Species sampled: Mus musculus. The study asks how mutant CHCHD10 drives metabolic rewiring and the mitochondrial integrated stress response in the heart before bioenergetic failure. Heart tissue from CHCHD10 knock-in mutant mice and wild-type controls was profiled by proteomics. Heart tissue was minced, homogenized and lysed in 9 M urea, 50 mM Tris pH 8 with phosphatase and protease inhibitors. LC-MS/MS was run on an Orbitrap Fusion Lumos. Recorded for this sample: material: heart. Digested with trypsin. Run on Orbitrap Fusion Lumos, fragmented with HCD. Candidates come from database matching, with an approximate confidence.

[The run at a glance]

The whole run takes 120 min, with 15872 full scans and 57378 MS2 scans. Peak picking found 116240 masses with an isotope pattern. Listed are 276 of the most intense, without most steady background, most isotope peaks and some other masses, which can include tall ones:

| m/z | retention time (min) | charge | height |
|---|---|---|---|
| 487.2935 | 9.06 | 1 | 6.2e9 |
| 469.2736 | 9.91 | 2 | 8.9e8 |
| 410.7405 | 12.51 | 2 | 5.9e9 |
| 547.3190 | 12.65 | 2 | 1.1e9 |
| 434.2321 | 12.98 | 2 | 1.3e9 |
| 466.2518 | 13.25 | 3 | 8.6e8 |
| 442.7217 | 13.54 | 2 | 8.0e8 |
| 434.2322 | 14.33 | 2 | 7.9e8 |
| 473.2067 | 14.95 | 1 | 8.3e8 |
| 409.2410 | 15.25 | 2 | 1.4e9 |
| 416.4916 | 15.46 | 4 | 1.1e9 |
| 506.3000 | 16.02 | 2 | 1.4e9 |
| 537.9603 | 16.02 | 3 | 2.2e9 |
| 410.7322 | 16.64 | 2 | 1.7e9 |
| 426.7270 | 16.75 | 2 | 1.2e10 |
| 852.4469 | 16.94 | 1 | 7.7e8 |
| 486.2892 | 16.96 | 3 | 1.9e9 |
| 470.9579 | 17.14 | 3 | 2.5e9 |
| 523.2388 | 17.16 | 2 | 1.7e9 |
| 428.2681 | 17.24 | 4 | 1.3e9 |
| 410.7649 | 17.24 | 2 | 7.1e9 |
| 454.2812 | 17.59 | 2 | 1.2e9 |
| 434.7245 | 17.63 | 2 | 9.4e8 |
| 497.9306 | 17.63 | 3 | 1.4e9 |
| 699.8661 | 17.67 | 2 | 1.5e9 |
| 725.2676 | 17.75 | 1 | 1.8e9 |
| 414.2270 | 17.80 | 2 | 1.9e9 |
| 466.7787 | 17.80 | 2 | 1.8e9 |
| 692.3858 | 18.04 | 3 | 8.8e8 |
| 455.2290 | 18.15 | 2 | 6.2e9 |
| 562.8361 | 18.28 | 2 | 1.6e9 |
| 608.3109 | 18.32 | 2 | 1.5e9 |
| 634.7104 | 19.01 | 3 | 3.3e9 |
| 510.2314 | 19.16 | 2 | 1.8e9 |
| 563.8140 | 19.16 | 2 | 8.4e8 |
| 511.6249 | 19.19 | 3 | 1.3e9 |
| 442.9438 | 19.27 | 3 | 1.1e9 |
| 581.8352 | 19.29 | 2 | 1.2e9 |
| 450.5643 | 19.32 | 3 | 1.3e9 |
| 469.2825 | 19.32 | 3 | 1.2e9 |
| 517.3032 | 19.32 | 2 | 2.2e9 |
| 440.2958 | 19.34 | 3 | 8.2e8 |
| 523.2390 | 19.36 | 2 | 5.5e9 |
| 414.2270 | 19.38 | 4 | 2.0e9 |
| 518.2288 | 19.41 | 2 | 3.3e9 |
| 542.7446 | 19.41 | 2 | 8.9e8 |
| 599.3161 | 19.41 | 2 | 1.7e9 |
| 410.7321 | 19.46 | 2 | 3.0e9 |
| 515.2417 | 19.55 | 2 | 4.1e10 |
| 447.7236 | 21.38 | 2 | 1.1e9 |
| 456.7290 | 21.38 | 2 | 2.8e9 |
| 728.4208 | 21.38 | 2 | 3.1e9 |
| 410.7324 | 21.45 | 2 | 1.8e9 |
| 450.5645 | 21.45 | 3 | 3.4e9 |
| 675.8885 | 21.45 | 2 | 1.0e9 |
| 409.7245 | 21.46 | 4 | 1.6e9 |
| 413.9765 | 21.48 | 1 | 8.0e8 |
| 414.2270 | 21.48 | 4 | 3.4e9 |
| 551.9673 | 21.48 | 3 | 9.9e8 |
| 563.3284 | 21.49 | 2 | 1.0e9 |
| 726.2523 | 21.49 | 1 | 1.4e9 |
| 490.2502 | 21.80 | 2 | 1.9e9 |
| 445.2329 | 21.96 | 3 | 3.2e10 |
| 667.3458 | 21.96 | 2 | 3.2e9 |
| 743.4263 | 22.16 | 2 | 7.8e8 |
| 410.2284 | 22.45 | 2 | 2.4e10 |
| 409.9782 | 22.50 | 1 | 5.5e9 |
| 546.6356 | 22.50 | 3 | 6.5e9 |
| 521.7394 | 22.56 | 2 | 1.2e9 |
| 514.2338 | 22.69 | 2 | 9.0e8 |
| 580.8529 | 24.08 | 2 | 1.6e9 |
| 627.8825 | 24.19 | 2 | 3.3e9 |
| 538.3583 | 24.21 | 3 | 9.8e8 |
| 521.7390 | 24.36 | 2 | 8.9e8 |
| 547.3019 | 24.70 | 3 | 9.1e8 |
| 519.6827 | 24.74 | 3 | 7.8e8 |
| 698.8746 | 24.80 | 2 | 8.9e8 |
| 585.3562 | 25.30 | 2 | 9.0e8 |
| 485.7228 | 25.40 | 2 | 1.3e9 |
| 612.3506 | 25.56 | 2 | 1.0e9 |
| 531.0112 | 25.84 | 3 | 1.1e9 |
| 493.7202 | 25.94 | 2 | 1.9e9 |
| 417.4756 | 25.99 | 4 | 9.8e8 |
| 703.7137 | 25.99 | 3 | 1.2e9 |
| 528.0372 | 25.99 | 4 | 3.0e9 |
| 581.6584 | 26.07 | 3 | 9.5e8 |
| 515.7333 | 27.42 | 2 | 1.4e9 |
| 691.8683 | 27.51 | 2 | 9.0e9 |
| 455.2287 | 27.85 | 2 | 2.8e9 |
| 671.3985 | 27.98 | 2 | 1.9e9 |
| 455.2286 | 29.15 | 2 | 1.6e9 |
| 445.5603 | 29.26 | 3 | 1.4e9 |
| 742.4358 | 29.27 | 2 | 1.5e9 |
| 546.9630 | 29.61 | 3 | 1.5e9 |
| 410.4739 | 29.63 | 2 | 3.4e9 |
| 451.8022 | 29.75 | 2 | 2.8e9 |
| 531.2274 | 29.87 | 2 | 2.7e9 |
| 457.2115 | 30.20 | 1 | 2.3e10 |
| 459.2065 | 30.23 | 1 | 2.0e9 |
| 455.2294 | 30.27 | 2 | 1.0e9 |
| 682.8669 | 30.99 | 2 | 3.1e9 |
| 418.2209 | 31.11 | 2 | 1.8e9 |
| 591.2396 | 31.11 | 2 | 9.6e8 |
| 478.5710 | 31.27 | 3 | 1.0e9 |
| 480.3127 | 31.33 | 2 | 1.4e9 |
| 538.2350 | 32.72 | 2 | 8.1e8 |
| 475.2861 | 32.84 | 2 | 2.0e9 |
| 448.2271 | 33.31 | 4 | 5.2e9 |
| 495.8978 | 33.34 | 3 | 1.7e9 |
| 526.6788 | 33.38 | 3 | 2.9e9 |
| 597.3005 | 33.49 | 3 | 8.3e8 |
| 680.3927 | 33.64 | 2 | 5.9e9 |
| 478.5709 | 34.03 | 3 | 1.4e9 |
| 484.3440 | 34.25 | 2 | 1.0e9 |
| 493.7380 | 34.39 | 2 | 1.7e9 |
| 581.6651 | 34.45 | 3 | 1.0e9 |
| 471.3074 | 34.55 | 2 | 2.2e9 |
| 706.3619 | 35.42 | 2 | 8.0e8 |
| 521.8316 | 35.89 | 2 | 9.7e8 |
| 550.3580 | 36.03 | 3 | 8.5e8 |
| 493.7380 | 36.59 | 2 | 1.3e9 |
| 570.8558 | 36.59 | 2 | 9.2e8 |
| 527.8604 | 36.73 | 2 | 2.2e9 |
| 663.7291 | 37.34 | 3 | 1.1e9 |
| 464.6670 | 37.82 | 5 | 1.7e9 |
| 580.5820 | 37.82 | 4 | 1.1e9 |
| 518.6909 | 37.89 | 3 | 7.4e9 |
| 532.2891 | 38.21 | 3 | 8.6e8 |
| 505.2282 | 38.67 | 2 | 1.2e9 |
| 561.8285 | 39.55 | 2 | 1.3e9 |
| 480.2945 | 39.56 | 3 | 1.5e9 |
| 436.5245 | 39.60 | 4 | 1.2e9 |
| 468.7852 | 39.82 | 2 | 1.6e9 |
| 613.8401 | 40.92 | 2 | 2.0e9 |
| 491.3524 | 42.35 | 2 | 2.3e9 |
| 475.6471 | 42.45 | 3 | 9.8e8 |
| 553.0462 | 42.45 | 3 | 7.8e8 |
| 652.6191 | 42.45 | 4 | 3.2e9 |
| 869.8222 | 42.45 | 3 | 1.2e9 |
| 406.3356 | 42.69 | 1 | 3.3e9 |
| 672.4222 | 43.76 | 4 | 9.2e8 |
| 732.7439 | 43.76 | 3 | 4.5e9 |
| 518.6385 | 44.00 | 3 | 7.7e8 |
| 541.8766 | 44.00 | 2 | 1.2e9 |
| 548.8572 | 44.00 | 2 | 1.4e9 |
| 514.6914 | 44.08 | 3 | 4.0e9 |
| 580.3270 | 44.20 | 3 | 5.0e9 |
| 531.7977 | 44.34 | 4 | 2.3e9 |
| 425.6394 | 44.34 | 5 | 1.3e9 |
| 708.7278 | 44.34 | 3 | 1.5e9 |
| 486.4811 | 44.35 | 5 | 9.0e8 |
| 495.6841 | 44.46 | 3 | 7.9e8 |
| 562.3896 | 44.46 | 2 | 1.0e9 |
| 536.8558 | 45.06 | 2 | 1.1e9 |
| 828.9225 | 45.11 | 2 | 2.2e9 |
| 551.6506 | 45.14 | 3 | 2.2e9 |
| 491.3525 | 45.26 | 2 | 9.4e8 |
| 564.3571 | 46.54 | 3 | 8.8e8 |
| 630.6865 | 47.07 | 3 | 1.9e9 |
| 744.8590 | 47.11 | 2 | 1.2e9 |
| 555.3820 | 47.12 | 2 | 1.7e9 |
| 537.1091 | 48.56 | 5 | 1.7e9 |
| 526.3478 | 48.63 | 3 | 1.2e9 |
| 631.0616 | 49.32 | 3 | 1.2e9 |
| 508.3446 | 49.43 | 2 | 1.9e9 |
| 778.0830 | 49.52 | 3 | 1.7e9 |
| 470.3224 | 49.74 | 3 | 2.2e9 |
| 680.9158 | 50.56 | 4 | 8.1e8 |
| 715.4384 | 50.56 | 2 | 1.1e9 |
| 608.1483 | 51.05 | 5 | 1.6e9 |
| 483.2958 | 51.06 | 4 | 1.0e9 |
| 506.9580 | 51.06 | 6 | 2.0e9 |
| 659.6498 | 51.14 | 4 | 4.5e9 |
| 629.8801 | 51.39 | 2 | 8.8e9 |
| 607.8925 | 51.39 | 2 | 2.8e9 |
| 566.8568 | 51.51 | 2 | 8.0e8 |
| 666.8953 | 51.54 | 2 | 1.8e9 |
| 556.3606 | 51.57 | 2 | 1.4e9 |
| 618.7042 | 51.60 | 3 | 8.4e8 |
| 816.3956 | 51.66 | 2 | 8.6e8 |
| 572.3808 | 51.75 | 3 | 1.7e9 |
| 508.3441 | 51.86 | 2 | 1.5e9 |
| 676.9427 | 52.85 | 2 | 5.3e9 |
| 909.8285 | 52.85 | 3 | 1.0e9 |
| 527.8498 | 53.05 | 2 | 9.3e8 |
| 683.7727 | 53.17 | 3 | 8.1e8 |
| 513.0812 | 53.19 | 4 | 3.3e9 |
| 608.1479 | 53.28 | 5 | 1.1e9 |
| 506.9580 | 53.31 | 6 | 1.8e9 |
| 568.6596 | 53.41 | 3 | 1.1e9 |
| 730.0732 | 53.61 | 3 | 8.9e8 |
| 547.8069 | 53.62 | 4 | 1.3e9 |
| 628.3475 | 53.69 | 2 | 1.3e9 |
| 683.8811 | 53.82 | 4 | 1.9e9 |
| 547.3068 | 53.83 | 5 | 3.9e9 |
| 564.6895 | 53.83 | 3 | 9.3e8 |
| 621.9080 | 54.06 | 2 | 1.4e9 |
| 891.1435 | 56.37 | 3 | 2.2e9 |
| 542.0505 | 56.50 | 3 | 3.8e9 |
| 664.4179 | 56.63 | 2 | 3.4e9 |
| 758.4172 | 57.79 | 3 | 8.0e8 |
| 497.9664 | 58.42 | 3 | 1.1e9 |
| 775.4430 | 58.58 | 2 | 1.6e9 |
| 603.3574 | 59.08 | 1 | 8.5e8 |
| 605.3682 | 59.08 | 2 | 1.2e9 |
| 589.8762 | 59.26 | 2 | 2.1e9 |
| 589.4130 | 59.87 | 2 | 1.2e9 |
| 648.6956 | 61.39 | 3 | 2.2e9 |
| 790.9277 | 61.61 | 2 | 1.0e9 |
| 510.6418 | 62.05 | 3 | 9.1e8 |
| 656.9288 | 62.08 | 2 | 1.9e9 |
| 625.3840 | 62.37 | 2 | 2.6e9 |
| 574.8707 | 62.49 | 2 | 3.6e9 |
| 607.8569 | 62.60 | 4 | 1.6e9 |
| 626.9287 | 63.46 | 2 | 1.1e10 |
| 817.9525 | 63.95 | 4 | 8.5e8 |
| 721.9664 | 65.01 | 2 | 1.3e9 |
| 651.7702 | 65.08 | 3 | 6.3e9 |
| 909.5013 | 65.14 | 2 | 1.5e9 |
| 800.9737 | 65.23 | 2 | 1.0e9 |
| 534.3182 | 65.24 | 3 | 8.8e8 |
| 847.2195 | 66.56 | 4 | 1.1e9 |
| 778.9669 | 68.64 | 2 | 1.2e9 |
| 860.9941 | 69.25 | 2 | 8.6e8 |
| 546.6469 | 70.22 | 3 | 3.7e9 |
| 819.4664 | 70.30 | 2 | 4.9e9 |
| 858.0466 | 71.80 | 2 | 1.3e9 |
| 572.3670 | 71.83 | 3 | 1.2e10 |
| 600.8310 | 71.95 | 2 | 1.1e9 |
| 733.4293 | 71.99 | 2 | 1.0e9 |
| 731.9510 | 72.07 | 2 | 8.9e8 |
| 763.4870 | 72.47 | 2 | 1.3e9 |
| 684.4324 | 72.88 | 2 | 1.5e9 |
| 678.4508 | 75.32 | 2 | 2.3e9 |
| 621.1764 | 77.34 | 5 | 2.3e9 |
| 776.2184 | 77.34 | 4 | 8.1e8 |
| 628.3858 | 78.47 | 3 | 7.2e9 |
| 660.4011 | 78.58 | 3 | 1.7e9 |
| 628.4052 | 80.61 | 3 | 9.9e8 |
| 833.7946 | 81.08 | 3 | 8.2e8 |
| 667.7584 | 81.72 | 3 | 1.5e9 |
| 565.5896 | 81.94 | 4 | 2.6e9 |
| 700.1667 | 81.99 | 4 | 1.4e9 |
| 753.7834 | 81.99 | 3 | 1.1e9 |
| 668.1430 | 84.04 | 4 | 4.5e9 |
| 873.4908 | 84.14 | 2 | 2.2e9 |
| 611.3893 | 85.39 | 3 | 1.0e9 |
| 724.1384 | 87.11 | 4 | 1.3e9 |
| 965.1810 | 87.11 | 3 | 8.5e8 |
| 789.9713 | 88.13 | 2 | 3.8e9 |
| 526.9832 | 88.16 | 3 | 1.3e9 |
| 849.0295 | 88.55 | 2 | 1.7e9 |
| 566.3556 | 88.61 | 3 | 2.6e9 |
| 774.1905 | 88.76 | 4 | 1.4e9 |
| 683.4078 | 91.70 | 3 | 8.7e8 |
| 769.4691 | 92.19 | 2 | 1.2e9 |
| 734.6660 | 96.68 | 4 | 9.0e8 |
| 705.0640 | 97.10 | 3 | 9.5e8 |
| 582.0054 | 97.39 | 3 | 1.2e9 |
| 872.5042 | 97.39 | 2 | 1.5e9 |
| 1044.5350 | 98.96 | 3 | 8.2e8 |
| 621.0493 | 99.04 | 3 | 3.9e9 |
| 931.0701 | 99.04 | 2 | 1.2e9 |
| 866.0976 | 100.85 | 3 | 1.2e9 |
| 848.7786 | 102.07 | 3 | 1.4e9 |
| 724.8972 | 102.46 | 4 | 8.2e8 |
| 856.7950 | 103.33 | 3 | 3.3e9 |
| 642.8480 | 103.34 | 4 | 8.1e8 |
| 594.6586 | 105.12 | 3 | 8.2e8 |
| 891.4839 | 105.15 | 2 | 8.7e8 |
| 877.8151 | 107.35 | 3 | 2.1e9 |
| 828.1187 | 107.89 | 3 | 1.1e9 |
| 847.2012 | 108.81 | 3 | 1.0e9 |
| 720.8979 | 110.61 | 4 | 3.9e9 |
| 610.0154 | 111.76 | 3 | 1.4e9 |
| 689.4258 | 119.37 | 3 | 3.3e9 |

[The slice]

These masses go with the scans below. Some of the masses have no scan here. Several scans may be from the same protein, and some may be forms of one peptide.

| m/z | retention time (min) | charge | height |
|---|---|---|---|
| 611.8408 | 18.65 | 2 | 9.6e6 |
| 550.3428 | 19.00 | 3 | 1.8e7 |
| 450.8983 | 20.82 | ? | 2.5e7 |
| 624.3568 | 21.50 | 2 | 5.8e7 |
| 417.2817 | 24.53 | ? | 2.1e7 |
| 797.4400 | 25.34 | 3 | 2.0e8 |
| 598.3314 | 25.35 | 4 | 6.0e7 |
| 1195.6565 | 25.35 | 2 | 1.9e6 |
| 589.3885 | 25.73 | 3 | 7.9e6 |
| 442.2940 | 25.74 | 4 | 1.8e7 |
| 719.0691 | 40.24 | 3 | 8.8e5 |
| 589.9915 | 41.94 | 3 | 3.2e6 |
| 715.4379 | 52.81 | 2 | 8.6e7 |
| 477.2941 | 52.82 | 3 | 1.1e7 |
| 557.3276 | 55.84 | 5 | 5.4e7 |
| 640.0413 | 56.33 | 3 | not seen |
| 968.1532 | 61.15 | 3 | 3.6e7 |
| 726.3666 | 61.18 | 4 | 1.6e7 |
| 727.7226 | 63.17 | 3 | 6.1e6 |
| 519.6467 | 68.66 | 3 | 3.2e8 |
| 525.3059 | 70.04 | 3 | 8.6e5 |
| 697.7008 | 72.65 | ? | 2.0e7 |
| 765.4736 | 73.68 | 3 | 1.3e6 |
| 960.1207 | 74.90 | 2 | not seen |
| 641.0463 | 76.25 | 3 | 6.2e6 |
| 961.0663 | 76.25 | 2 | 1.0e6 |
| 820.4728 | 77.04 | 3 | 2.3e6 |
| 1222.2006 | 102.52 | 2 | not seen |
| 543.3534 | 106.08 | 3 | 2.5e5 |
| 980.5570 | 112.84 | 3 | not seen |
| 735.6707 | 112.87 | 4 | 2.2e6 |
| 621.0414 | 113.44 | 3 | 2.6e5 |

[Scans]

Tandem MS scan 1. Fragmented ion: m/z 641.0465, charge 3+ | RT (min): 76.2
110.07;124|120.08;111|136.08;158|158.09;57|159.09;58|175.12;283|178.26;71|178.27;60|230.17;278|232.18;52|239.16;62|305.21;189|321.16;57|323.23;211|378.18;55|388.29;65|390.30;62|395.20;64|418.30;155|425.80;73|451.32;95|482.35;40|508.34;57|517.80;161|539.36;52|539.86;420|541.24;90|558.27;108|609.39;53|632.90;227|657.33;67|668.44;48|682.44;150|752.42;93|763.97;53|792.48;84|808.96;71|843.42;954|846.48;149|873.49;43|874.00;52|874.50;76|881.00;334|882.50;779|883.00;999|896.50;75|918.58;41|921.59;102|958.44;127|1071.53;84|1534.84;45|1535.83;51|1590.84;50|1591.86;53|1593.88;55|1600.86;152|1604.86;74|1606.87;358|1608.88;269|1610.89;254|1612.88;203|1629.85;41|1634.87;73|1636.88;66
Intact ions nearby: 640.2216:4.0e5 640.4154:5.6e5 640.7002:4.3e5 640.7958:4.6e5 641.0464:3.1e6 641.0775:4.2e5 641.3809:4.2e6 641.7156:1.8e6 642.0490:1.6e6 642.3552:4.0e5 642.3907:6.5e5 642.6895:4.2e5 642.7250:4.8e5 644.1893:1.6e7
Peak identities:
  175.12 y1
  395.20 y3
  558.27 y4
  657.33 y5
  843.42 y6
  958.44 y7
  1071.53 y8
  752.42 y9 2+
  418.30 b1
  425.80 b2 2+
  482.35 b3 2+
  539.86 b4 2+
  632.90 b5 2+
  682.44 b6 2+
  763.97 b7 2+
  792.48 b8 2+
  158.09 y1-NH3
  321.16 y2-NH3
  378.18 y3-NH3
  541.24 y4-NH3
  390.30 a1
  136.08 imm. Y
  159.09 imm. W
  305.21 intact tag
Interpretation: [+304.2071]-LK[+304.2071]LDWVYGYR
Chance of being right: 0.99

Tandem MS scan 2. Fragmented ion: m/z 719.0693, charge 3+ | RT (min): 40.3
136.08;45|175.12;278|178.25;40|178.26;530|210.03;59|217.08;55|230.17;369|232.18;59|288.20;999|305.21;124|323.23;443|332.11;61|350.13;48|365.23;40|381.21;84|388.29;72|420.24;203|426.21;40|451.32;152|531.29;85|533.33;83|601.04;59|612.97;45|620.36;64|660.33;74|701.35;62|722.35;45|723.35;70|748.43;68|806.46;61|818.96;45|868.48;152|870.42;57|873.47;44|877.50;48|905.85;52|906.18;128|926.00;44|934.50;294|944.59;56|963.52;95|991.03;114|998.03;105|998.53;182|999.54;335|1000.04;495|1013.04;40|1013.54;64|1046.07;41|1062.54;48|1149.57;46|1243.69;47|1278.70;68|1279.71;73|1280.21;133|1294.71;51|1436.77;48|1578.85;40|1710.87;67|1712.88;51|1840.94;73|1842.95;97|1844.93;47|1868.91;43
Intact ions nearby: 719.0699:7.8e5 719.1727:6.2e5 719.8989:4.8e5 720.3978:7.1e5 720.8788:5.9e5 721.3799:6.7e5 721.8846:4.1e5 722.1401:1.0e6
Peak identities:
  175.12 y1
  288.20 y2
  531.29 y4
  660.33 y5
  1278.70 y8
  1436.77 y10
  868.48 y13 2+
  420.24 b1
  533.33 b2
  620.36 b3
  806.46 b5
  877.50 b6
  748.43 b9 2+
  991.03 b13 2+
  926.00 b12-NH3 2+
  305.21 intact tag
  1279.71 y8 isotope
Interpretation: [+304.2071]-DLSVSAGK[+304.2071]EEQDIR
Chance of being right: 0.99

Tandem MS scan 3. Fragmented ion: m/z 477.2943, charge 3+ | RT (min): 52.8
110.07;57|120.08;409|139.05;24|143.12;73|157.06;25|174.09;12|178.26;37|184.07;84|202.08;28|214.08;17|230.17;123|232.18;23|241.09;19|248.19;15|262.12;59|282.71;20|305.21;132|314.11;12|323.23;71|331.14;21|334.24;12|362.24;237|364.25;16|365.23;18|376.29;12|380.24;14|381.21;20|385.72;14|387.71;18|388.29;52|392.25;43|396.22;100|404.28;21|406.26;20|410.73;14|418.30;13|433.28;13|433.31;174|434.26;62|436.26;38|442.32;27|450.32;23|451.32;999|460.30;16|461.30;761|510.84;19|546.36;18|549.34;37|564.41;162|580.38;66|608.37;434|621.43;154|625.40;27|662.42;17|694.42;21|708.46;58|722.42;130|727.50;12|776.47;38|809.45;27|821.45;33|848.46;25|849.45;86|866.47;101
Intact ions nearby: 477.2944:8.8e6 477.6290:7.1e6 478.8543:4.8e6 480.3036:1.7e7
Peak identities:
  451.32 y1
  564.41 y2
  282.71 y2 2+
  621.43 y3
  708.46 y4
  362.24 b1
  461.30 b2
  608.37 b3
  722.42 b4
  809.45 b5
  866.47 b6
  848.46 b6-H2O
  849.45 b6-NH3
  334.24 a1
  433.31 a2
  580.38 a3
  694.42 a4
  174.09 int(NS-CO)
  184.07 int(NS-H2O)
  202.08 int(NS)
  262.12 int(FN)
  120.08 imm. F
  305.21 intact tag
Interpretation: [+304.2071]-GVFNSGLK[+304.2071]
Chance of being right: 0.99

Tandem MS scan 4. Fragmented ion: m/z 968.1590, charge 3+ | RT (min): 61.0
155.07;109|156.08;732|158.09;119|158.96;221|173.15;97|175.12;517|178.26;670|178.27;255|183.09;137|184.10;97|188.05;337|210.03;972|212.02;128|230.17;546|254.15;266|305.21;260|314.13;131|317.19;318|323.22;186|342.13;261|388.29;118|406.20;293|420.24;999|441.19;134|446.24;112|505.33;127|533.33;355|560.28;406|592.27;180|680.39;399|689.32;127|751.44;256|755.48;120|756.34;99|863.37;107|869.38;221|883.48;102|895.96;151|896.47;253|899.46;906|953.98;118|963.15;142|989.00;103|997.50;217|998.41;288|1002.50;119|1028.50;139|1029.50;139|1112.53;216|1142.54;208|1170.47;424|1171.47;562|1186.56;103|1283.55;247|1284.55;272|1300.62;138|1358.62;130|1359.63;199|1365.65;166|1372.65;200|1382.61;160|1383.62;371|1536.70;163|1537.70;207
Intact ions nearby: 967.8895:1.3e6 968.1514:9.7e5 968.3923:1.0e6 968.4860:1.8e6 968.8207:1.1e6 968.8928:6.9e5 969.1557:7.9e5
Peak identities:
  175.12 y1
  317.19 y3
  446.24 y4
  560.28 y5
  689.32 y6
  899.46 y8
  1028.50 y9
  1142.54 y10
  1358.62 y12
  895.96 y13 2+
  420.24 b1
  533.33 b2
  680.39 b3
  751.44 b4
  997.50 b6
  1112.53 b7
  1002.50 b12 2+
  158.09 y1-NH3
  505.33 a2
  305.21 intact tag
  896.47 y13 2+ isotope
  1029.50 y9 isotope
  1359.63 y12 isotope
Interpretation: [+304.2071]-DIFAMDDK[+304.2071]SENEPIENEAAR
Chance of being right: 0.90

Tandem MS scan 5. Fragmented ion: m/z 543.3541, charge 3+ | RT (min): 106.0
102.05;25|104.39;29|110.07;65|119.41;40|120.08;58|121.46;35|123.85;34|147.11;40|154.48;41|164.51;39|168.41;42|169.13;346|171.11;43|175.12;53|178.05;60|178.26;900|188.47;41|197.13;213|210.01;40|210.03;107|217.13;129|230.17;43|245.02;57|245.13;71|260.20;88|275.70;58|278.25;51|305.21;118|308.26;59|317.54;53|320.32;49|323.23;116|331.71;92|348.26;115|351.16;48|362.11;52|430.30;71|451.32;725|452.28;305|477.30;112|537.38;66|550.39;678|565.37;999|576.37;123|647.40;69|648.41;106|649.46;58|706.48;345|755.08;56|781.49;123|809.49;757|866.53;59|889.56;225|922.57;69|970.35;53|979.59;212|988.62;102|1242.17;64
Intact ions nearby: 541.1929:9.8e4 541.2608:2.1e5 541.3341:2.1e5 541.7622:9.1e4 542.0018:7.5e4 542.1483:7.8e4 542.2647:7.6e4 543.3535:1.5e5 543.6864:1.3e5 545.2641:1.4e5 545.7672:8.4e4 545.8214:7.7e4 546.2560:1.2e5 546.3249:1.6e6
Peak identities:
  451.32 y1
  550.39 y2
  275.70 y2 2+
  649.46 y3
  706.48 y4
  452.28 b1
  565.37 b2
  809.49 b4
  922.57 b5
  979.59 b6
  537.38 a2
  781.49 a4
  171.11 int(IG)
  217.13 int(PF-CO)
  245.13 int(PF)
  120.08 imm. F
  305.21 intact tag
Interpretation: [+304.2071]-FIPFIGVVK[+304.2071]
Chance of being right: 0.99

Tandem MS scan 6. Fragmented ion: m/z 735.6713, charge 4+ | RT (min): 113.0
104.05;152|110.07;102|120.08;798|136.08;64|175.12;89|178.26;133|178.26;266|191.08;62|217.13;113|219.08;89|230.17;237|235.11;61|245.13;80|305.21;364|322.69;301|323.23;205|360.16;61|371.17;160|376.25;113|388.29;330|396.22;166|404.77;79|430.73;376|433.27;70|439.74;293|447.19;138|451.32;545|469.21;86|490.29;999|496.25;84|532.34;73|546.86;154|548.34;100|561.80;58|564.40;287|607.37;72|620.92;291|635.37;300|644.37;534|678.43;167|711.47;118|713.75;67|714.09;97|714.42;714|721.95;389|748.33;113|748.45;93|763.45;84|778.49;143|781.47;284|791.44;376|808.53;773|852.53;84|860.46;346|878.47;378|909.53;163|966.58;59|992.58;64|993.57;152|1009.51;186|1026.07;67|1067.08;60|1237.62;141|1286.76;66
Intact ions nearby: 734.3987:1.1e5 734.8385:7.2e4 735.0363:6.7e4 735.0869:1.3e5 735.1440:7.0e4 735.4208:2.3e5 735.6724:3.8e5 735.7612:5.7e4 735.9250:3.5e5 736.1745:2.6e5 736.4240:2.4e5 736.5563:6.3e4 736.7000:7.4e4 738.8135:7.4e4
Peak identities:
  451.32 y1
  564.40 y2
  711.47 y3
  808.53 y4
  404.77 y4 2+
  620.92 y5 2+
  678.43 y6 2+
  721.95 y7 2+
  778.49 y8 2+
  909.53 y10 2+
  376.25 b1
  490.29 b2
  644.37 b4
  791.44 b5
  878.47 b6
  1009.51 b7
  1237.62 b9
  860.46 b6-H2O
  763.45 a5
  191.08 int(SM-CO)
  217.13 int(PF-CO)
  219.08 int(SM)
  235.11 int(FS)
  245.13 int(PF)
  360.16 int(MLD)
  447.19 int(SMLD)
  548.34 int(DK[+304.2071])
  635.37 int(SDK[+304.2071])
  748.45 int(LSDK[+304.2071])
  104.05 imm. M
  120.08 imm. F
  305.21 intact tag
Interpretation: [+304.2071]-ANPGFSMLDFLSDK[+304.2071]PFIK[+304.2071]
Chance of being right: 0.99

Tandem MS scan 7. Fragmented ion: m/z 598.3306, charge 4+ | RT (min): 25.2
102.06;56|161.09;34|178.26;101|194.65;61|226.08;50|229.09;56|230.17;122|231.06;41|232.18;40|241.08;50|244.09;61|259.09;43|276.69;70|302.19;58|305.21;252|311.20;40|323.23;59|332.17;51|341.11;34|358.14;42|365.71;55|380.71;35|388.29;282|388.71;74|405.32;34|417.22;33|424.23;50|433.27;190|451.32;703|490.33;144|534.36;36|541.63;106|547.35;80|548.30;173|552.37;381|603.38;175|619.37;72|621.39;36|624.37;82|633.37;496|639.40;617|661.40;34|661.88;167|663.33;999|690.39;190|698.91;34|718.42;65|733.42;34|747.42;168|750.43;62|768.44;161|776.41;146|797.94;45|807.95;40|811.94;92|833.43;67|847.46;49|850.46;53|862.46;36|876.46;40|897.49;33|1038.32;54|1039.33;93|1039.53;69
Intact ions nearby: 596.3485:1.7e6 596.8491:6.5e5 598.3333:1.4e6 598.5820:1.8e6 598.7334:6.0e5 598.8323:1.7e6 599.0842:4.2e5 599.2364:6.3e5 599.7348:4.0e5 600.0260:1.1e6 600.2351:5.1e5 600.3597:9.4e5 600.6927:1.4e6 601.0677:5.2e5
Peak identities:
  451.32 y1
  552.37 y2
  276.69 y2 2+
  639.40 y3
  768.44 y4
  897.49 y5
  807.95 y10 2+
  433.27 b1
  548.30 b2
  663.33 b3
  776.41 b4
  833.43 b5
  633.37 b6 2+
  661.88 b7 2+
  690.39 b8 2+
  747.42 b9 2+
  811.94 b10 2+
  876.46 b11 2+
  534.36 y2-H2O
  621.39 y3-H2O
  311.20 y3-H2O 2+
  750.43 y4-H2O
  624.37 b6-H2O 2+
  226.08 int(NE-H2O)
  229.09 int(GGN)
  231.06 int(DD)
  241.08 int(EE-H2O)
  244.09 int(NE)
  259.09 int(EE)
  358.14 int(GGNE)
  490.33 int(GK[+304.2071])
  547.35 int(GK[+304.2071]G)
  661.40 int(K[+304.2071]GGN)
  102.06 imm. E
  305.21 intact tag
Interpretation: [+304.2071]-QDDLGK[+304.2071]GGNEESTK[+304.2071]
Chance of being right: 0.99

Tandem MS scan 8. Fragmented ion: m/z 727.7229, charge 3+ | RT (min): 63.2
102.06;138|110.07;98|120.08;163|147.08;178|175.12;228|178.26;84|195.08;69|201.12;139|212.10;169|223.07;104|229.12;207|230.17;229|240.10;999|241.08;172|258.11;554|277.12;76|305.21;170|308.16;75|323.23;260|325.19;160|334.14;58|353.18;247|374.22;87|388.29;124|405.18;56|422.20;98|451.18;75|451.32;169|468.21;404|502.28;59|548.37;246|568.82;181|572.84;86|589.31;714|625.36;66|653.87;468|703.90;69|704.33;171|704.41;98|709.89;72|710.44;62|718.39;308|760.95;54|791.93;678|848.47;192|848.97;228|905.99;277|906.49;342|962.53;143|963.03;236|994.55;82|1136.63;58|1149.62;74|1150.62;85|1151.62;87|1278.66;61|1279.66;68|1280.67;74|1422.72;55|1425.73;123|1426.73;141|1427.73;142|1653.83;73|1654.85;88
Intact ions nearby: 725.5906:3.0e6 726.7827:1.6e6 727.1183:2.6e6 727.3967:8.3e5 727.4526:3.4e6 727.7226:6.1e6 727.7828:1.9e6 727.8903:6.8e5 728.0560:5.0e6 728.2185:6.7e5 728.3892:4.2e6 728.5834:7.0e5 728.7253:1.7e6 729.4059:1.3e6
Peak identities:
  175.12 y1
  374.22 y3
  502.28 y4
  589.31 y5
  704.33 y6
  1136.63 y7
  568.82 y7 2+
  625.36 y8 2+
  653.87 y9 2+
  718.39 y10 2+
  791.93 y11 2+
  848.47 y12 2+
  905.99 y13 2+
  962.53 y14 2+
  258.11 b2
  240.10 b2-H2O
  241.08 b2-NH3
  353.18 b3-H2O
  468.21 b4-H2O
  102.06 a1
  201.12 int(ID-CO)
  229.12 int(ID)
  277.12 int(FE)
  334.14 int(FEG)
  120.08 imm. F
  305.21 intact tag
  848.97 y12 2+ isotope
  906.49 y13 2+ isotope
  963.03 y14 2+ isotope
Interpretation: EQIDIFEGIK[+304.2071]DSQAQR
Chance of being right: 0.99

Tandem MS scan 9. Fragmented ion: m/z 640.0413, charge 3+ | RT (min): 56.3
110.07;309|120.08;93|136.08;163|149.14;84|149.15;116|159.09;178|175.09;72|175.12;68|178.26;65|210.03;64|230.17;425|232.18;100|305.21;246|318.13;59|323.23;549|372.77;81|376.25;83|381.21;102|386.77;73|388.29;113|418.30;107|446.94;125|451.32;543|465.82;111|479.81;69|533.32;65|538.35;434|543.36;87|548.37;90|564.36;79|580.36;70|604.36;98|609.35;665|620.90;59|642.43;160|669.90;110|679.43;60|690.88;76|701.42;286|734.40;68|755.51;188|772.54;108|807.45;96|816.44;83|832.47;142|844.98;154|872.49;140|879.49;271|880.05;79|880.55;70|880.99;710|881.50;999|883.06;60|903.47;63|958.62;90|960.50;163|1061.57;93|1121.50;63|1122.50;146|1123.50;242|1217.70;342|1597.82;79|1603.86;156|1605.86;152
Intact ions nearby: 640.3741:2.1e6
Peak identities:
  451.32 y1
  538.35 y2
  701.42 y3
  816.44 y4
  903.47 y5
  960.50 y6
  772.54 b4
  386.77 b4 2+
  958.62 b5
  479.81 b5 2+
  1217.70 b8
  609.35 b8 2+
  690.88 b9 2+
  734.40 b10 2+
  543.36 b2-NH3
  642.43 b3-NH3
  755.51 b4-NH3
  136.08 imm. Y
  159.09 imm. W
  305.21 intact tag
Interpretation: [+304.2071]-RVVLWGSDYSK[+304.2071]
Chance of being right: 0.99

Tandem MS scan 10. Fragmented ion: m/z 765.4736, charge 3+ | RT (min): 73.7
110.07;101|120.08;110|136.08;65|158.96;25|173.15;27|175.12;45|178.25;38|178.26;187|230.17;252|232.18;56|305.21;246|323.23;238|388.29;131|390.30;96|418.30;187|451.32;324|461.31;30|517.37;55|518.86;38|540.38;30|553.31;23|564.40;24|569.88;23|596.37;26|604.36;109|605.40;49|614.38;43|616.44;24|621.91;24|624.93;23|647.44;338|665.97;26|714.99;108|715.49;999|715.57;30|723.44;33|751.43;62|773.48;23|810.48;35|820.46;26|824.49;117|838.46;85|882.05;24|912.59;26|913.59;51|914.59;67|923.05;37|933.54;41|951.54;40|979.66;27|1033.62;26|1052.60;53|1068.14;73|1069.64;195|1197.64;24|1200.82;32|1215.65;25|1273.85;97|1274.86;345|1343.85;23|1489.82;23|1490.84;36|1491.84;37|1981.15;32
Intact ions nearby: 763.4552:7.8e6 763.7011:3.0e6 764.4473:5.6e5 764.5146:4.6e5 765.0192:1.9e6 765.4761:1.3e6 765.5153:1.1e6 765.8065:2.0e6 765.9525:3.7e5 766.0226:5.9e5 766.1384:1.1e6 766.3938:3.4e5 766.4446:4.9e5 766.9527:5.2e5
Peak identities:
  451.32 y1
  647.44 y3
  540.38 y4 2+
  621.91 y5 2+
  1343.85 y6
  418.30 b1
  604.36 b3
  751.43 b4
  838.46 b5
  951.54 b6
  1052.60 b7
  824.49 b9 2+
  820.46 b5-H2O
  933.54 b6-H2O
  1197.64 b8-H2O
  390.30 a1
  723.44 a4
  120.08 imm. F
  136.08 imm. Y
  305.21 intact tag
Interpretation: [+304.2071]-LGEFSITYK[+304.2071]PVK[+304.2071]
Chance of being right: 0.99

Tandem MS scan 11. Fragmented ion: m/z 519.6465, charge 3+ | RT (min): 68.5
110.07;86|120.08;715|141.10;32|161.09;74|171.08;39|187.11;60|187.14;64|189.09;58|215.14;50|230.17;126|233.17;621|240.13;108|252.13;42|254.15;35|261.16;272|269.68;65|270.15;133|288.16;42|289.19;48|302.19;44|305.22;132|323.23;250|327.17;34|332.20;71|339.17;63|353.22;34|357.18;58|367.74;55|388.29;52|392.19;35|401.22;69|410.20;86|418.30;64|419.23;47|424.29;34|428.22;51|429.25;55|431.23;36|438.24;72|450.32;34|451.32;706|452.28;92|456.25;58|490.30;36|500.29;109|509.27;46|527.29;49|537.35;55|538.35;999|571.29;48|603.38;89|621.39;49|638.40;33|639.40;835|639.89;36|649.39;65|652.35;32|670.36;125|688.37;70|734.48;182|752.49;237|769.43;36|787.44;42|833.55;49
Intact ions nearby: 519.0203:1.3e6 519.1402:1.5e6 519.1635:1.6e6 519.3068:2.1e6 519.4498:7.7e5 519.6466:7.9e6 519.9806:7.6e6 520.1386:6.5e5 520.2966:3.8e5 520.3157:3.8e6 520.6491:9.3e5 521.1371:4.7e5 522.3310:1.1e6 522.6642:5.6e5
Peak identities:
  451.32 y1
  538.35 y2
  269.68 y2 2+
  639.40 y3
  603.38 b3
  621.39 y3-H2O
  305.22 intact tag
Interpretation: [+304.2071]-GQLLSDTSK[+304.2071]
Chance of being right: 0.30
Other candidates: something unlisted (0.70)

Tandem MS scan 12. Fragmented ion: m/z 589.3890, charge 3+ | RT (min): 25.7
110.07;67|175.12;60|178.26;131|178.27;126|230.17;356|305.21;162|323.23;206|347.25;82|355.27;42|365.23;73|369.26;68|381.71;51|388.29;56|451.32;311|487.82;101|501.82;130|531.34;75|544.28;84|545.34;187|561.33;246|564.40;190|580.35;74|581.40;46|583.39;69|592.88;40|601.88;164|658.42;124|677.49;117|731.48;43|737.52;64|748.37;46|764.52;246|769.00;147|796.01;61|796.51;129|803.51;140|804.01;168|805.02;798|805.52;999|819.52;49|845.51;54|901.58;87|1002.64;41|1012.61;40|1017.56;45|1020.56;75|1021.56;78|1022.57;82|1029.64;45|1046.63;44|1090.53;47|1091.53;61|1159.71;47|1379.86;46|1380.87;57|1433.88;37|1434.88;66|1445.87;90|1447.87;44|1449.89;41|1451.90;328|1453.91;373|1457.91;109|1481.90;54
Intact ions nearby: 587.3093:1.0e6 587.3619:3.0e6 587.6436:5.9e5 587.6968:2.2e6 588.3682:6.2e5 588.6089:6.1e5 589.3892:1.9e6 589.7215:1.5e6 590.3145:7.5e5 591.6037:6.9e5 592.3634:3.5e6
Peak identities:
  451.32 y1
  564.40 y2
  677.49 y3
  764.52 y4
  901.58 y5
  1029.64 y6
  737.52 b1
  369.26 b1 2+
  1002.64 b3
  501.82 b3 2+
  545.34 b4 2+
  601.88 b5 2+
  658.42 b6 2+
  1012.61 y6-NH3
  592.88 b5-H2O 2+
  583.39 precursor-H2O 3+
  110.07 imm. H
  305.21 intact tag
Interpretation: [+304.2071]-K[+304.2071]QHSLLK[+304.2071]
Chance of being right: 0.99

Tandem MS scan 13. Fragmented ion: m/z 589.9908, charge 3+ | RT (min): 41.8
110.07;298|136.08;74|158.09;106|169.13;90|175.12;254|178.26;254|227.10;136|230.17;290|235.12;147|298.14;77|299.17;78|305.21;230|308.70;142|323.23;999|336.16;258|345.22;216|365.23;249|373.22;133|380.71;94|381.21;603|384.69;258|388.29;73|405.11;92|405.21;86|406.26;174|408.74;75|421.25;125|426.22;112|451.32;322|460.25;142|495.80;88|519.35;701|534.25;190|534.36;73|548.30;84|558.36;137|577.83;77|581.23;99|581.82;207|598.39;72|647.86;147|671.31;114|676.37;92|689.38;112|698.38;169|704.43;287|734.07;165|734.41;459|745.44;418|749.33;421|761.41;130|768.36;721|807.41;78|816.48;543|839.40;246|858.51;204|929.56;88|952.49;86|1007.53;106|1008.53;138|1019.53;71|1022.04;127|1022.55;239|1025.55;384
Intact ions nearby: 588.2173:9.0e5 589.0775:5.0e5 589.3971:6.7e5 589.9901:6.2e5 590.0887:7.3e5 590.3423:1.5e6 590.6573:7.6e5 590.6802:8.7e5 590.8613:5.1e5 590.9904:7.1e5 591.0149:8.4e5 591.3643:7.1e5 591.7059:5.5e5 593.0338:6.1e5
Peak identities:
  175.12 y1
  405.21 y3
  534.25 y4
  671.31 y5
  336.16 y5 2+
  768.36 y6
  384.69 y6 2+
  839.40 y7
  952.49 y8
  406.26 b1
  519.35 b2
  745.44 b4
  816.48 b5
  929.56 b6
  158.09 y1-NH3
  598.39 b3-H2O
  298.14 int(PEA)
  110.07 imm. H
  305.21 intact tag
Interpretation: [+304.2071]-TLPEALAPHETER
Chance of being right: 0.99

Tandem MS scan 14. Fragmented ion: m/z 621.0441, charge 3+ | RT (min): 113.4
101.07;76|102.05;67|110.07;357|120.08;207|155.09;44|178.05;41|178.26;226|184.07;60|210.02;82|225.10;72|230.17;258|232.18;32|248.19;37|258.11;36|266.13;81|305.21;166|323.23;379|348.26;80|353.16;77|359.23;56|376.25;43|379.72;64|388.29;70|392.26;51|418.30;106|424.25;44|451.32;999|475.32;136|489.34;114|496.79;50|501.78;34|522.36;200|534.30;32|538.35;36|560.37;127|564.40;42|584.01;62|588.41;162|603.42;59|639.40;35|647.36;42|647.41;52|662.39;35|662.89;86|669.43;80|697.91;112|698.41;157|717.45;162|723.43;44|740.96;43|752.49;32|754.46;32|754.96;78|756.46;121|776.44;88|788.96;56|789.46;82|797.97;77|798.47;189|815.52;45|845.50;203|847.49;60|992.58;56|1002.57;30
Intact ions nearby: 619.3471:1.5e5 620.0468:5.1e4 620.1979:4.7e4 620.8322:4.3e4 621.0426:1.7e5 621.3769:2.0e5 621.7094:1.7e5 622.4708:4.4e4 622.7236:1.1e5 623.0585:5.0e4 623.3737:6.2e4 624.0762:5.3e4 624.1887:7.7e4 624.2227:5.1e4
Peak identities:
  451.32 y1
  522.36 y2
  669.43 y3
  756.46 y4
  376.25 b1
  475.32 b2
  588.41 b3
  717.45 b4
  845.50 b5
  992.58 b6
  348.26 a1
  101.07 imm. Q
  102.05 imm. E
  120.08 imm. F
  305.21 intact tag
Interpretation: [+304.2071]-AVLEQFLSFAK[+304.2071]
Chance of being right: 0.99

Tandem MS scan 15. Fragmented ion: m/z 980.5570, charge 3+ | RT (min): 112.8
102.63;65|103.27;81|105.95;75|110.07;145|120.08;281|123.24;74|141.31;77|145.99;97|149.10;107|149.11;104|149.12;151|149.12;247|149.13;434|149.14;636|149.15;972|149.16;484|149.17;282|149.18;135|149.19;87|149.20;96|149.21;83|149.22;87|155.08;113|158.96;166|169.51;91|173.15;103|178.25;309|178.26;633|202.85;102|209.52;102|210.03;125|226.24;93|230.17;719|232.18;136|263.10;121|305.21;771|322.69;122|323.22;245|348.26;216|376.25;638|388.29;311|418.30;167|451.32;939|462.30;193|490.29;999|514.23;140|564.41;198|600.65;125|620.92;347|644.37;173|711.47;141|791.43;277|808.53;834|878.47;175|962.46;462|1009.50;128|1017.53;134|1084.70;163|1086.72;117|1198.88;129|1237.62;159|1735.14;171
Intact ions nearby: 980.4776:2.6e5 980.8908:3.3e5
The same neutral mass as scan 6, at another charge and at about the same time. Recurring here: that scan's b6, b7, b9, y1, y2, y3, y4 and y5 2+.
Peak identities:
  451.32 y1
  564.41 y2
  711.47 y3
  808.53 y4
  620.92 y5 2+
  376.25 b1
  490.29 b2
  644.37 b4
  791.43 b5
  878.47 b6
  1009.50 b7
  1237.62 b9
  348.26 a1
  462.30 a2
  120.08 imm. F
  305.21 intact tag
Interpretation: [+304.2071]-ANPGFSMLDFLSDK[+304.2071]PFIK[+304.2071]
Chance of being right: 0.99

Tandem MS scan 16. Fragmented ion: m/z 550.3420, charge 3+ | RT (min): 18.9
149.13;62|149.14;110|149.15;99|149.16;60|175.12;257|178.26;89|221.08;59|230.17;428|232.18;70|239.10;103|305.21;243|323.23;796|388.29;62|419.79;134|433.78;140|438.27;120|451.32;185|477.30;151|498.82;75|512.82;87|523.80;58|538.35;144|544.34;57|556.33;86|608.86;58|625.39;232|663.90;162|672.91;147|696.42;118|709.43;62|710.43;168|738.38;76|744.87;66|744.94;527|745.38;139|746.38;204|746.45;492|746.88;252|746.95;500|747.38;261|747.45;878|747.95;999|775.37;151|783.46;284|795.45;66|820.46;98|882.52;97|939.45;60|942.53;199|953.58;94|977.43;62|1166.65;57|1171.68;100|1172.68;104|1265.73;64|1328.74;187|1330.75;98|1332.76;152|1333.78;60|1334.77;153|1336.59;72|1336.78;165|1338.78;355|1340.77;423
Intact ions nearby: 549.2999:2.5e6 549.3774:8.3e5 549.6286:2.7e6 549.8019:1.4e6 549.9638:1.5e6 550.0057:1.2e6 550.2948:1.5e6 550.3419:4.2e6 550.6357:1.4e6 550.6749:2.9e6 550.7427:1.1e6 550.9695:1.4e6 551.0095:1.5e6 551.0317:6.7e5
Peak identities:
  451.32 y1
  538.35 y2
  625.39 y3
  696.42 y4
  783.46 y5
  433.78 b2 2+
  477.30 b3 2+
  512.82 b4 2+
  556.33 b5 2+
  544.34 precursor-H2O 3+
  305.21 intact tag
Interpretation: [+304.2071]-K[+304.2071]ESASSK[+304.2071]
Chance of being right: 0.90

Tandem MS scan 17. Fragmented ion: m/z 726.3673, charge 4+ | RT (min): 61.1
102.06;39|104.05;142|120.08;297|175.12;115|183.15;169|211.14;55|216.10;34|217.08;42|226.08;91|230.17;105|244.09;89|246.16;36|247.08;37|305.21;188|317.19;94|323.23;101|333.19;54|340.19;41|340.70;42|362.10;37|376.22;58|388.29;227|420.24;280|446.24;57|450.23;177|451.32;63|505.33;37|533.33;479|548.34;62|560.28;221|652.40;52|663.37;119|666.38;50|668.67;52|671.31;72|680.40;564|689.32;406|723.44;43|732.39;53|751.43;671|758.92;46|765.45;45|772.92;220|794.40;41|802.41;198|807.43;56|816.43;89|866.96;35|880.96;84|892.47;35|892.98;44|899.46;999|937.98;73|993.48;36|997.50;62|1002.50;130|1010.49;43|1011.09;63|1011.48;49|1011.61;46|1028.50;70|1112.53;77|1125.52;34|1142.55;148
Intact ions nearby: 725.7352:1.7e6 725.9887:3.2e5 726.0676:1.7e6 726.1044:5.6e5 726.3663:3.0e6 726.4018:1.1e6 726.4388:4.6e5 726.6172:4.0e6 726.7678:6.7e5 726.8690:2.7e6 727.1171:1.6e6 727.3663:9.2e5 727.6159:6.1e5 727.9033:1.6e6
The same neutral mass as scan 4, in a different charge state and at about the same time. Shared peaks include that scan's y1, y3, y4, y5, y6, y8, y9 and y10.
Peak identities:
  175.12 y1
  246.16 y2
  317.19 y3
  446.24 y4
  560.28 y5
  689.32 y6
  802.41 y7
  899.46 y8
  450.23 y8 2+
  1028.50 y9
  1142.55 y10
  420.24 b1
  533.33 b2
  680.40 b3
  751.43 b4
  997.50 b6
  1112.53 b7
  772.92 b8 2+
  816.43 b9 2+
  880.96 b10 2+
  937.98 b11 2+
  1002.50 b12 2+
  671.31 y6-H2O
  1010.49 y9-H2O
  1011.48 y9-NH3
  1125.52 y10-NH3
  807.43 b9-H2O 2+
  505.33 a2
  652.40 a3
  723.44 a4
  183.15 int(PI-CO)
  211.14 int(PI)
  216.10 int(EN-CO)
  217.08 int(SE)
  226.08 int(EN-H2O)
  244.09 int(EN)
  247.08 int(MD)
  340.19 int(EPI)
  362.10 int(MDD)
  548.34 int(DK[+304.2071])
  663.37 int(DDK[+304.2071])
  794.40 int(MDDK[+304.2071])
  102.06 imm. E
  104.05 imm. M
  120.08 imm. F
  305.21 intact tag
Interpretation: [+304.2071]-DIFAMDDK[+304.2071]SENEPIENEAAR
Chance of being right: 0.99

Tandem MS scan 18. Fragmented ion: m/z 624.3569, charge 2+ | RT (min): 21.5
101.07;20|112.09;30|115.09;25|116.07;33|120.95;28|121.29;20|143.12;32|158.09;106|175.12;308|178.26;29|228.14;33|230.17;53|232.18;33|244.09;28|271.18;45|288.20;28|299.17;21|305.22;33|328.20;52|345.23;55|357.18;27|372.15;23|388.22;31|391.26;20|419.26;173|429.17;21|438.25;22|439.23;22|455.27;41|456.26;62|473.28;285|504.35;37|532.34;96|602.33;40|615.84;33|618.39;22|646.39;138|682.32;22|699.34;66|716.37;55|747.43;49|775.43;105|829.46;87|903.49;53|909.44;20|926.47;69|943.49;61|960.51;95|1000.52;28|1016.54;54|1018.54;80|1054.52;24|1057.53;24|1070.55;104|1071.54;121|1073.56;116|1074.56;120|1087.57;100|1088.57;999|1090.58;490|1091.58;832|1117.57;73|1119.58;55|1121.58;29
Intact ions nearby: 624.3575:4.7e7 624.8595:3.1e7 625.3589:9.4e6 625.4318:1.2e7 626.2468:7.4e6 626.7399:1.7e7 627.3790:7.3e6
Peak identities:
  175.12 y1
  288.20 y2
  345.23 y3
  473.28 y4
  602.33 y5
  716.37 y6
  829.46 y7
  419.26 b1
  532.34 b2
  646.39 b3
  775.43 b4
  903.49 b5
  960.51 b6
  158.09 y1-NH3
  271.18 y2-NH3
  328.20 y3-NH3
  455.27 y4-H2O
  456.26 y4-NH3
  699.34 y6-NH3
  391.26 a1
  504.35 a2
  618.39 a3
  747.43 a4
  615.84 precursor-NH3 2+
  299.17 int(QGL)
  357.18 int(LNE)
  372.15 int(NEQ)
  429.17 int(NEQG)
  101.07 imm. Q
  112.09 imm. R-NH3
  305.22 intact tag
Interpretation: [+304.2071]-NLNEQGLR
Chance of being right: 0.99

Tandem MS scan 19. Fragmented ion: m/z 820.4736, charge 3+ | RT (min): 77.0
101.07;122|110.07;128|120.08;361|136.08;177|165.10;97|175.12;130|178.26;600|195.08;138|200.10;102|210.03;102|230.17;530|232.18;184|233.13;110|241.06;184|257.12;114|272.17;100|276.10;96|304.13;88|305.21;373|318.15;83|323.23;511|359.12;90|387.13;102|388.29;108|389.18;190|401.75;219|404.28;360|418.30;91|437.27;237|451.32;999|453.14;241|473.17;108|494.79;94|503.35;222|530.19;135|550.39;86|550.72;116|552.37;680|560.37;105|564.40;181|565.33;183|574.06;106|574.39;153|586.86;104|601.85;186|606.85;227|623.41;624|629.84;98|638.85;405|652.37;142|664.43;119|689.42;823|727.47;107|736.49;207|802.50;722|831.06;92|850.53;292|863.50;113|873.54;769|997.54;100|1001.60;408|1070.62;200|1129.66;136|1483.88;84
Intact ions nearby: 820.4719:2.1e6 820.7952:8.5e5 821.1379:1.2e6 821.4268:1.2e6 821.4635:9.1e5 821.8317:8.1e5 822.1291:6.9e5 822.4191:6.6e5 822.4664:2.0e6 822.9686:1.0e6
Peak identities:
  451.32 y1
  552.37 y2
  623.41 y3
  736.49 y4
  850.53 y5
  1070.62 y7
  404.28 b1
  503.35 b2
  560.37 b3
  689.42 b4
  802.50 b5
  873.54 b6
  1001.60 b7
  1129.66 b8
  200.10 int(AQ)
  257.12 int(QQ)
  276.10 int(QM[+15.9949])
  318.15 int(M[+15.9949]IG)
  389.18 int(QM[+15.9949]I)
  101.07 imm. Q
  136.08 imm. Y
  305.21 intact tag
Interpretation: [+304.2071]-VVGELAQQM[+15.9949]IGYNLATK[+304.2071]
Chance of being right: 0.90

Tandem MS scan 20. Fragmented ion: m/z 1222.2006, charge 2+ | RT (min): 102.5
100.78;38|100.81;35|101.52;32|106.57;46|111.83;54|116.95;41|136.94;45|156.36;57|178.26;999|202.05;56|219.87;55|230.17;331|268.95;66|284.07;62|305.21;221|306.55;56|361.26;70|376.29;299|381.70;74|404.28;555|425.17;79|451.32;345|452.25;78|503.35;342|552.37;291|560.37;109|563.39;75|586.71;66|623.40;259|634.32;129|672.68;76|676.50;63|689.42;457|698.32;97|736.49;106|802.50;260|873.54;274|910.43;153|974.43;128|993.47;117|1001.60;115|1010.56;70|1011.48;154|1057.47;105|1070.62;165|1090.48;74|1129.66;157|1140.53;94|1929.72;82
Against scan 19, this peptide measures about 16.01 Da lighter. Shared peaks include scan 19's b6, b7, b8, y1, y2, y3, y4 and y7.
Peak identities:
  451.32 y1
  552.37 y2
  623.40 y3
  736.49 y4
  1070.62 y7
  404.28 b1
  503.35 b2
  560.37 b3
  689.42 b4
  802.50 b5
  873.54 b6
  1001.60 b7
  1129.66 b8
  376.29 a1
  305.21 intact tag
Interpretation: [+304.2071]-VVGELAQQMIGYNLATK[+304.2071]
Chance of being right: 0.99

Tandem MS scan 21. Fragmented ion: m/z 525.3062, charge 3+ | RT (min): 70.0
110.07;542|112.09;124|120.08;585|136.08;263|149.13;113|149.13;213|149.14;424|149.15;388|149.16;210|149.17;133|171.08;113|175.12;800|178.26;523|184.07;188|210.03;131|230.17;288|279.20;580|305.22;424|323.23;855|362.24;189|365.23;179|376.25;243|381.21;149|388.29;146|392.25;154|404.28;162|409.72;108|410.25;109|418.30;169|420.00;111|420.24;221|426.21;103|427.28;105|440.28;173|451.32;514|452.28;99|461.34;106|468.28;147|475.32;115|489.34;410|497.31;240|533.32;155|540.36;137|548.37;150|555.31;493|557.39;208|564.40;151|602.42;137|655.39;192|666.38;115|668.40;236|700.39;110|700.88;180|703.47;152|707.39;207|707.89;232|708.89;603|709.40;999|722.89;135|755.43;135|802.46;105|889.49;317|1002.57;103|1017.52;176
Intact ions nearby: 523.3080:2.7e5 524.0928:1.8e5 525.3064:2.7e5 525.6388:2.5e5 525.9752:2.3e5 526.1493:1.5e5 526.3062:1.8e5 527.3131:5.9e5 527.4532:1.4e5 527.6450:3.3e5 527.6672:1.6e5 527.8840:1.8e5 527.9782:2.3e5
Peak identities:
  175.12 y1
  557.39 y4
  279.20 y4 2+
  392.25 b1
  555.31 b2
  668.40 b3
  755.43 b4
  1017.52 b6
  427.28 y3-NH3
  540.36 y4-NH3
  655.39 y5-NH3
  802.46 y6-NH3
  889.49 y7-NH3
  1002.57 y8-NH3
  112.09 imm. R-NH3
  120.08 imm. F
  136.08 imm. Y
  305.22 intact tag
Interpretation: [+304.2071]-SYISFDILRR
Chance of being right: 0.99

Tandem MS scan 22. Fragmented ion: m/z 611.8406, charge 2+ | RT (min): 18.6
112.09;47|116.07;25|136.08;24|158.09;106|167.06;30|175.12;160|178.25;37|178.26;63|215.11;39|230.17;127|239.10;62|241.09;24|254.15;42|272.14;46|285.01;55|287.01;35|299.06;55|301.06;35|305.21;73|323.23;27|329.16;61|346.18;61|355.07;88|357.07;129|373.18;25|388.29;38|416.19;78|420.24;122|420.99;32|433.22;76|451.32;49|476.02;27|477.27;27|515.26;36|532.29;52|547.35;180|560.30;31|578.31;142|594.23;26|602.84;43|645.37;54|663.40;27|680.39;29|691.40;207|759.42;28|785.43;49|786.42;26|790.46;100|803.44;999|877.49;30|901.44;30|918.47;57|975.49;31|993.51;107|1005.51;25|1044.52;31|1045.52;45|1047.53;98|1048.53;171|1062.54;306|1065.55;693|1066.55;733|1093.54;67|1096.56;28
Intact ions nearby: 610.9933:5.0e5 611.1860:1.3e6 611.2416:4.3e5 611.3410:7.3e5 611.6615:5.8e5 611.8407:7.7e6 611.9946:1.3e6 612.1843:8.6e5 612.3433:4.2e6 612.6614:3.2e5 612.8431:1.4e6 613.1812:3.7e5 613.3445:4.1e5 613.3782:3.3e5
Peak identities:
  175.12 y1
  346.18 y4
  433.22 y5
  532.29 y6
  645.37 y7
  803.44 y9
  420.24 b1
  477.27 b2
  578.31 b3
  691.40 b4
  790.46 b5
  877.49 b6
  158.09 y1-NH3
  215.11 y2-NH3
  272.14 y3-NH3
  329.16 y4-NH3
  416.19 y5-NH3
  515.26 y6-NH3
  785.43 y9-H2O
  786.42 y9-NH3
  560.30 b3-H2O
  663.40 a4
  602.84 precursor-H2O 2+
  112.09 imm. R-NH3
  305.21 intact tag
Interpretation: [+304.2071]-DGTLVSGGGR
Chance of being right: 0.99

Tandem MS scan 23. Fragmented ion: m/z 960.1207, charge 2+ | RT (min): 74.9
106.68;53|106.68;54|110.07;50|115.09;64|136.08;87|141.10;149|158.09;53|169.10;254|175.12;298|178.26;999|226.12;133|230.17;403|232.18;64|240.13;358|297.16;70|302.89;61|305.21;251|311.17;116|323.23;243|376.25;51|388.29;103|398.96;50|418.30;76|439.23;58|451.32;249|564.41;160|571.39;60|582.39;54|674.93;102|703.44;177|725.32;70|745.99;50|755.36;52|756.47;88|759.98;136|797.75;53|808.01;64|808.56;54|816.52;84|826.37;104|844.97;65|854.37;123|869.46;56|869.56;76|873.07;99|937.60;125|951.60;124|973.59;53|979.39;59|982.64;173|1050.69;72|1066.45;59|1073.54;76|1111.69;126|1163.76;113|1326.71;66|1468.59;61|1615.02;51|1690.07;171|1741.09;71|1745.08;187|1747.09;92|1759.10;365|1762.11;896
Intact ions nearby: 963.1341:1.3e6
Peak identities:
  175.12 y1
  571.39 y5
  756.47 y7
  869.56 y8
  982.64 y9
  1111.69 y10
  376.25 b1
  808.56 b2
  937.60 b3
  1050.69 b4
  1163.76 b5
  674.93 b7 2+
  703.44 b8 2+
  759.98 b9 2+
  816.52 b10 2+
  873.07 b11 2+
  158.09 y1-NH3
  1615.02 b10-NH3
  808.01 b10-NH3 2+
  951.60 precursor-NH3 2+
  305.21 intact tag
Interpretation: [+304.2071]-AK[+304.2071]ELLGQGLLLR
Chance of being right: 0.99

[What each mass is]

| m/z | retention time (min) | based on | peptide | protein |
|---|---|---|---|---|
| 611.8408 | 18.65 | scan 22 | [+304.2071]-DGTLVSGGGR | Eml2 |
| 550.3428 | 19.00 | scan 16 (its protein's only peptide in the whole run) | [+304.2071]-K[+304.2071]ESASSK[+304.2071] | Pitx2 (rests on one peptide) |
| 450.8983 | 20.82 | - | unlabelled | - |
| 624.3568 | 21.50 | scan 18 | [+304.2071]-NLNEQGLR | Col6a2 |
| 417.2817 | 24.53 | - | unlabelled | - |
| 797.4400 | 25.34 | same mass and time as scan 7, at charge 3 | [+304.2071]-QDDLGK[+304.2071]GGNEESTK[+304.2071] | Sod1 |
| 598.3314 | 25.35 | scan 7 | [+304.2071]-QDDLGK[+304.2071]GGNEESTK[+304.2071] | Sod1 |
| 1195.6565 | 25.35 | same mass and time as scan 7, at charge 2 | [+304.2071]-QDDLGK[+304.2071]GGNEESTK[+304.2071] | Sod1 |
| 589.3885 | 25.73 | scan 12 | [+304.2071]-K[+304.2071]QHSLLK[+304.2071] | Rps15 |
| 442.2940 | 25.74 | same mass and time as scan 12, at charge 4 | [+304.2071]-K[+304.2071]QHSLLK[+304.2071] | Rps15 |
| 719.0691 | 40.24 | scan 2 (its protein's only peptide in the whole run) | [+304.2071]-DLSVSAGK[+304.2071]EEQDIR | Adgrf5 (rests on one peptide) |
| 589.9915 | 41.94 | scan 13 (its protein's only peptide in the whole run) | [+304.2071]-TLPEALAPHETER | Sirt5 (rests on one peptide) |
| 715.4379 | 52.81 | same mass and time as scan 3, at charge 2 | [+304.2071]-GVFNSGLK[+304.2071] | Suclg2 |
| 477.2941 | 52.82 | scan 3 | [+304.2071]-GVFNSGLK[+304.2071] | Suclg2 |
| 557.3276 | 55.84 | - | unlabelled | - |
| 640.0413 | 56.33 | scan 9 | [+304.2071]-RVVLWGSDYSK[+304.2071] | Eml2 |
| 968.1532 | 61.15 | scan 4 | [+304.2071]-DIFAMDDK[+304.2071]SENEPIENEAAR | Suclg2 |
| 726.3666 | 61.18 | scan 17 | [+304.2071]-DIFAMDDK[+304.2071]SENEPIENEAAR | Suclg2 |
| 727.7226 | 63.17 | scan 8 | EQIDIFEGIK[+304.2071]DSQAQR | Suclg2 |
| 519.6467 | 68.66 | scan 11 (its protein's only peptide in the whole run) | [+304.2071]-GQLLSDTSK[+304.2071] (only a guess) | Interferon-gamma-inducible GTPase Ifgga4 protein (G3UWE2), if the peptide is right (rests on one peptide) |
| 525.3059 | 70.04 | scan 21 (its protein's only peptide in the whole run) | [+304.2071]-SYISFDILRR | Cars1 (rests on one peptide) |
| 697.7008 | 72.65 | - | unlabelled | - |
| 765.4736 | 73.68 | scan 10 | [+304.2071]-LGEFSITYK[+304.2071]PVK[+304.2071] | Rps15 |
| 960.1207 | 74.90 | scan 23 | [+304.2071]-AK[+304.2071]ELLGQGLLLR | Eif3c |
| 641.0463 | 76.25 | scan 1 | [+304.2071]-LK[+304.2071]LDWVYGYR | Eml2 |
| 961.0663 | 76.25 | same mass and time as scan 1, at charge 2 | [+304.2071]-LK[+304.2071]LDWVYGYR | Eml2 |
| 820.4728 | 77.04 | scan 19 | [+304.2071]-VVGELAQQM[+15.9949]IGYNLATK[+304.2071] | Suclg2 |
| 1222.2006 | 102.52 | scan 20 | [+304.2071]-VVGELAQQMIGYNLATK[+304.2071] | Suclg2 |
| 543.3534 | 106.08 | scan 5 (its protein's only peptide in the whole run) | [+304.2071]-FIPFIGVVK[+304.2071] | Pacs1 (rests on one peptide) |
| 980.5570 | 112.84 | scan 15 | [+304.2071]-ANPGFSMLDFLSDK[+304.2071]PFIK[+304.2071] | Apmap |
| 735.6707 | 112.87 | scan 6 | [+304.2071]-ANPGFSMLDFLSDK[+304.2071]PFIK[+304.2071] | Apmap |
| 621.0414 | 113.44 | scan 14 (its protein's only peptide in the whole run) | [+304.2071]-AVLEQFLSFAK[+304.2071] | Nbea (rests on one peptide) |

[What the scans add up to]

- Scans 1, 9 and 22: 3 peptides of Echinoderm microtubule-associated protein-like 2 (Eml2, Q7TNG5). These scans cover residues 55-64, 305-314 and 317-327 of its 649 residues.
- Scans 3, 4, 8, 17, 19 and 20: 4 peptides of Succinate--CoA ligase [GDP-forming] subunit beta, mitochondrial (Suclg2, Q9Z2I8). These scans cover residues 95-102, 113-129, 192-207 and 273-292 of its 433 residues.
- Scans 10 and 12: 2 peptides of Small ribosomal subunit protein uS19 (Rps15, P62843). These scans cover residues 52-58 and 116-127 of its 145 residues.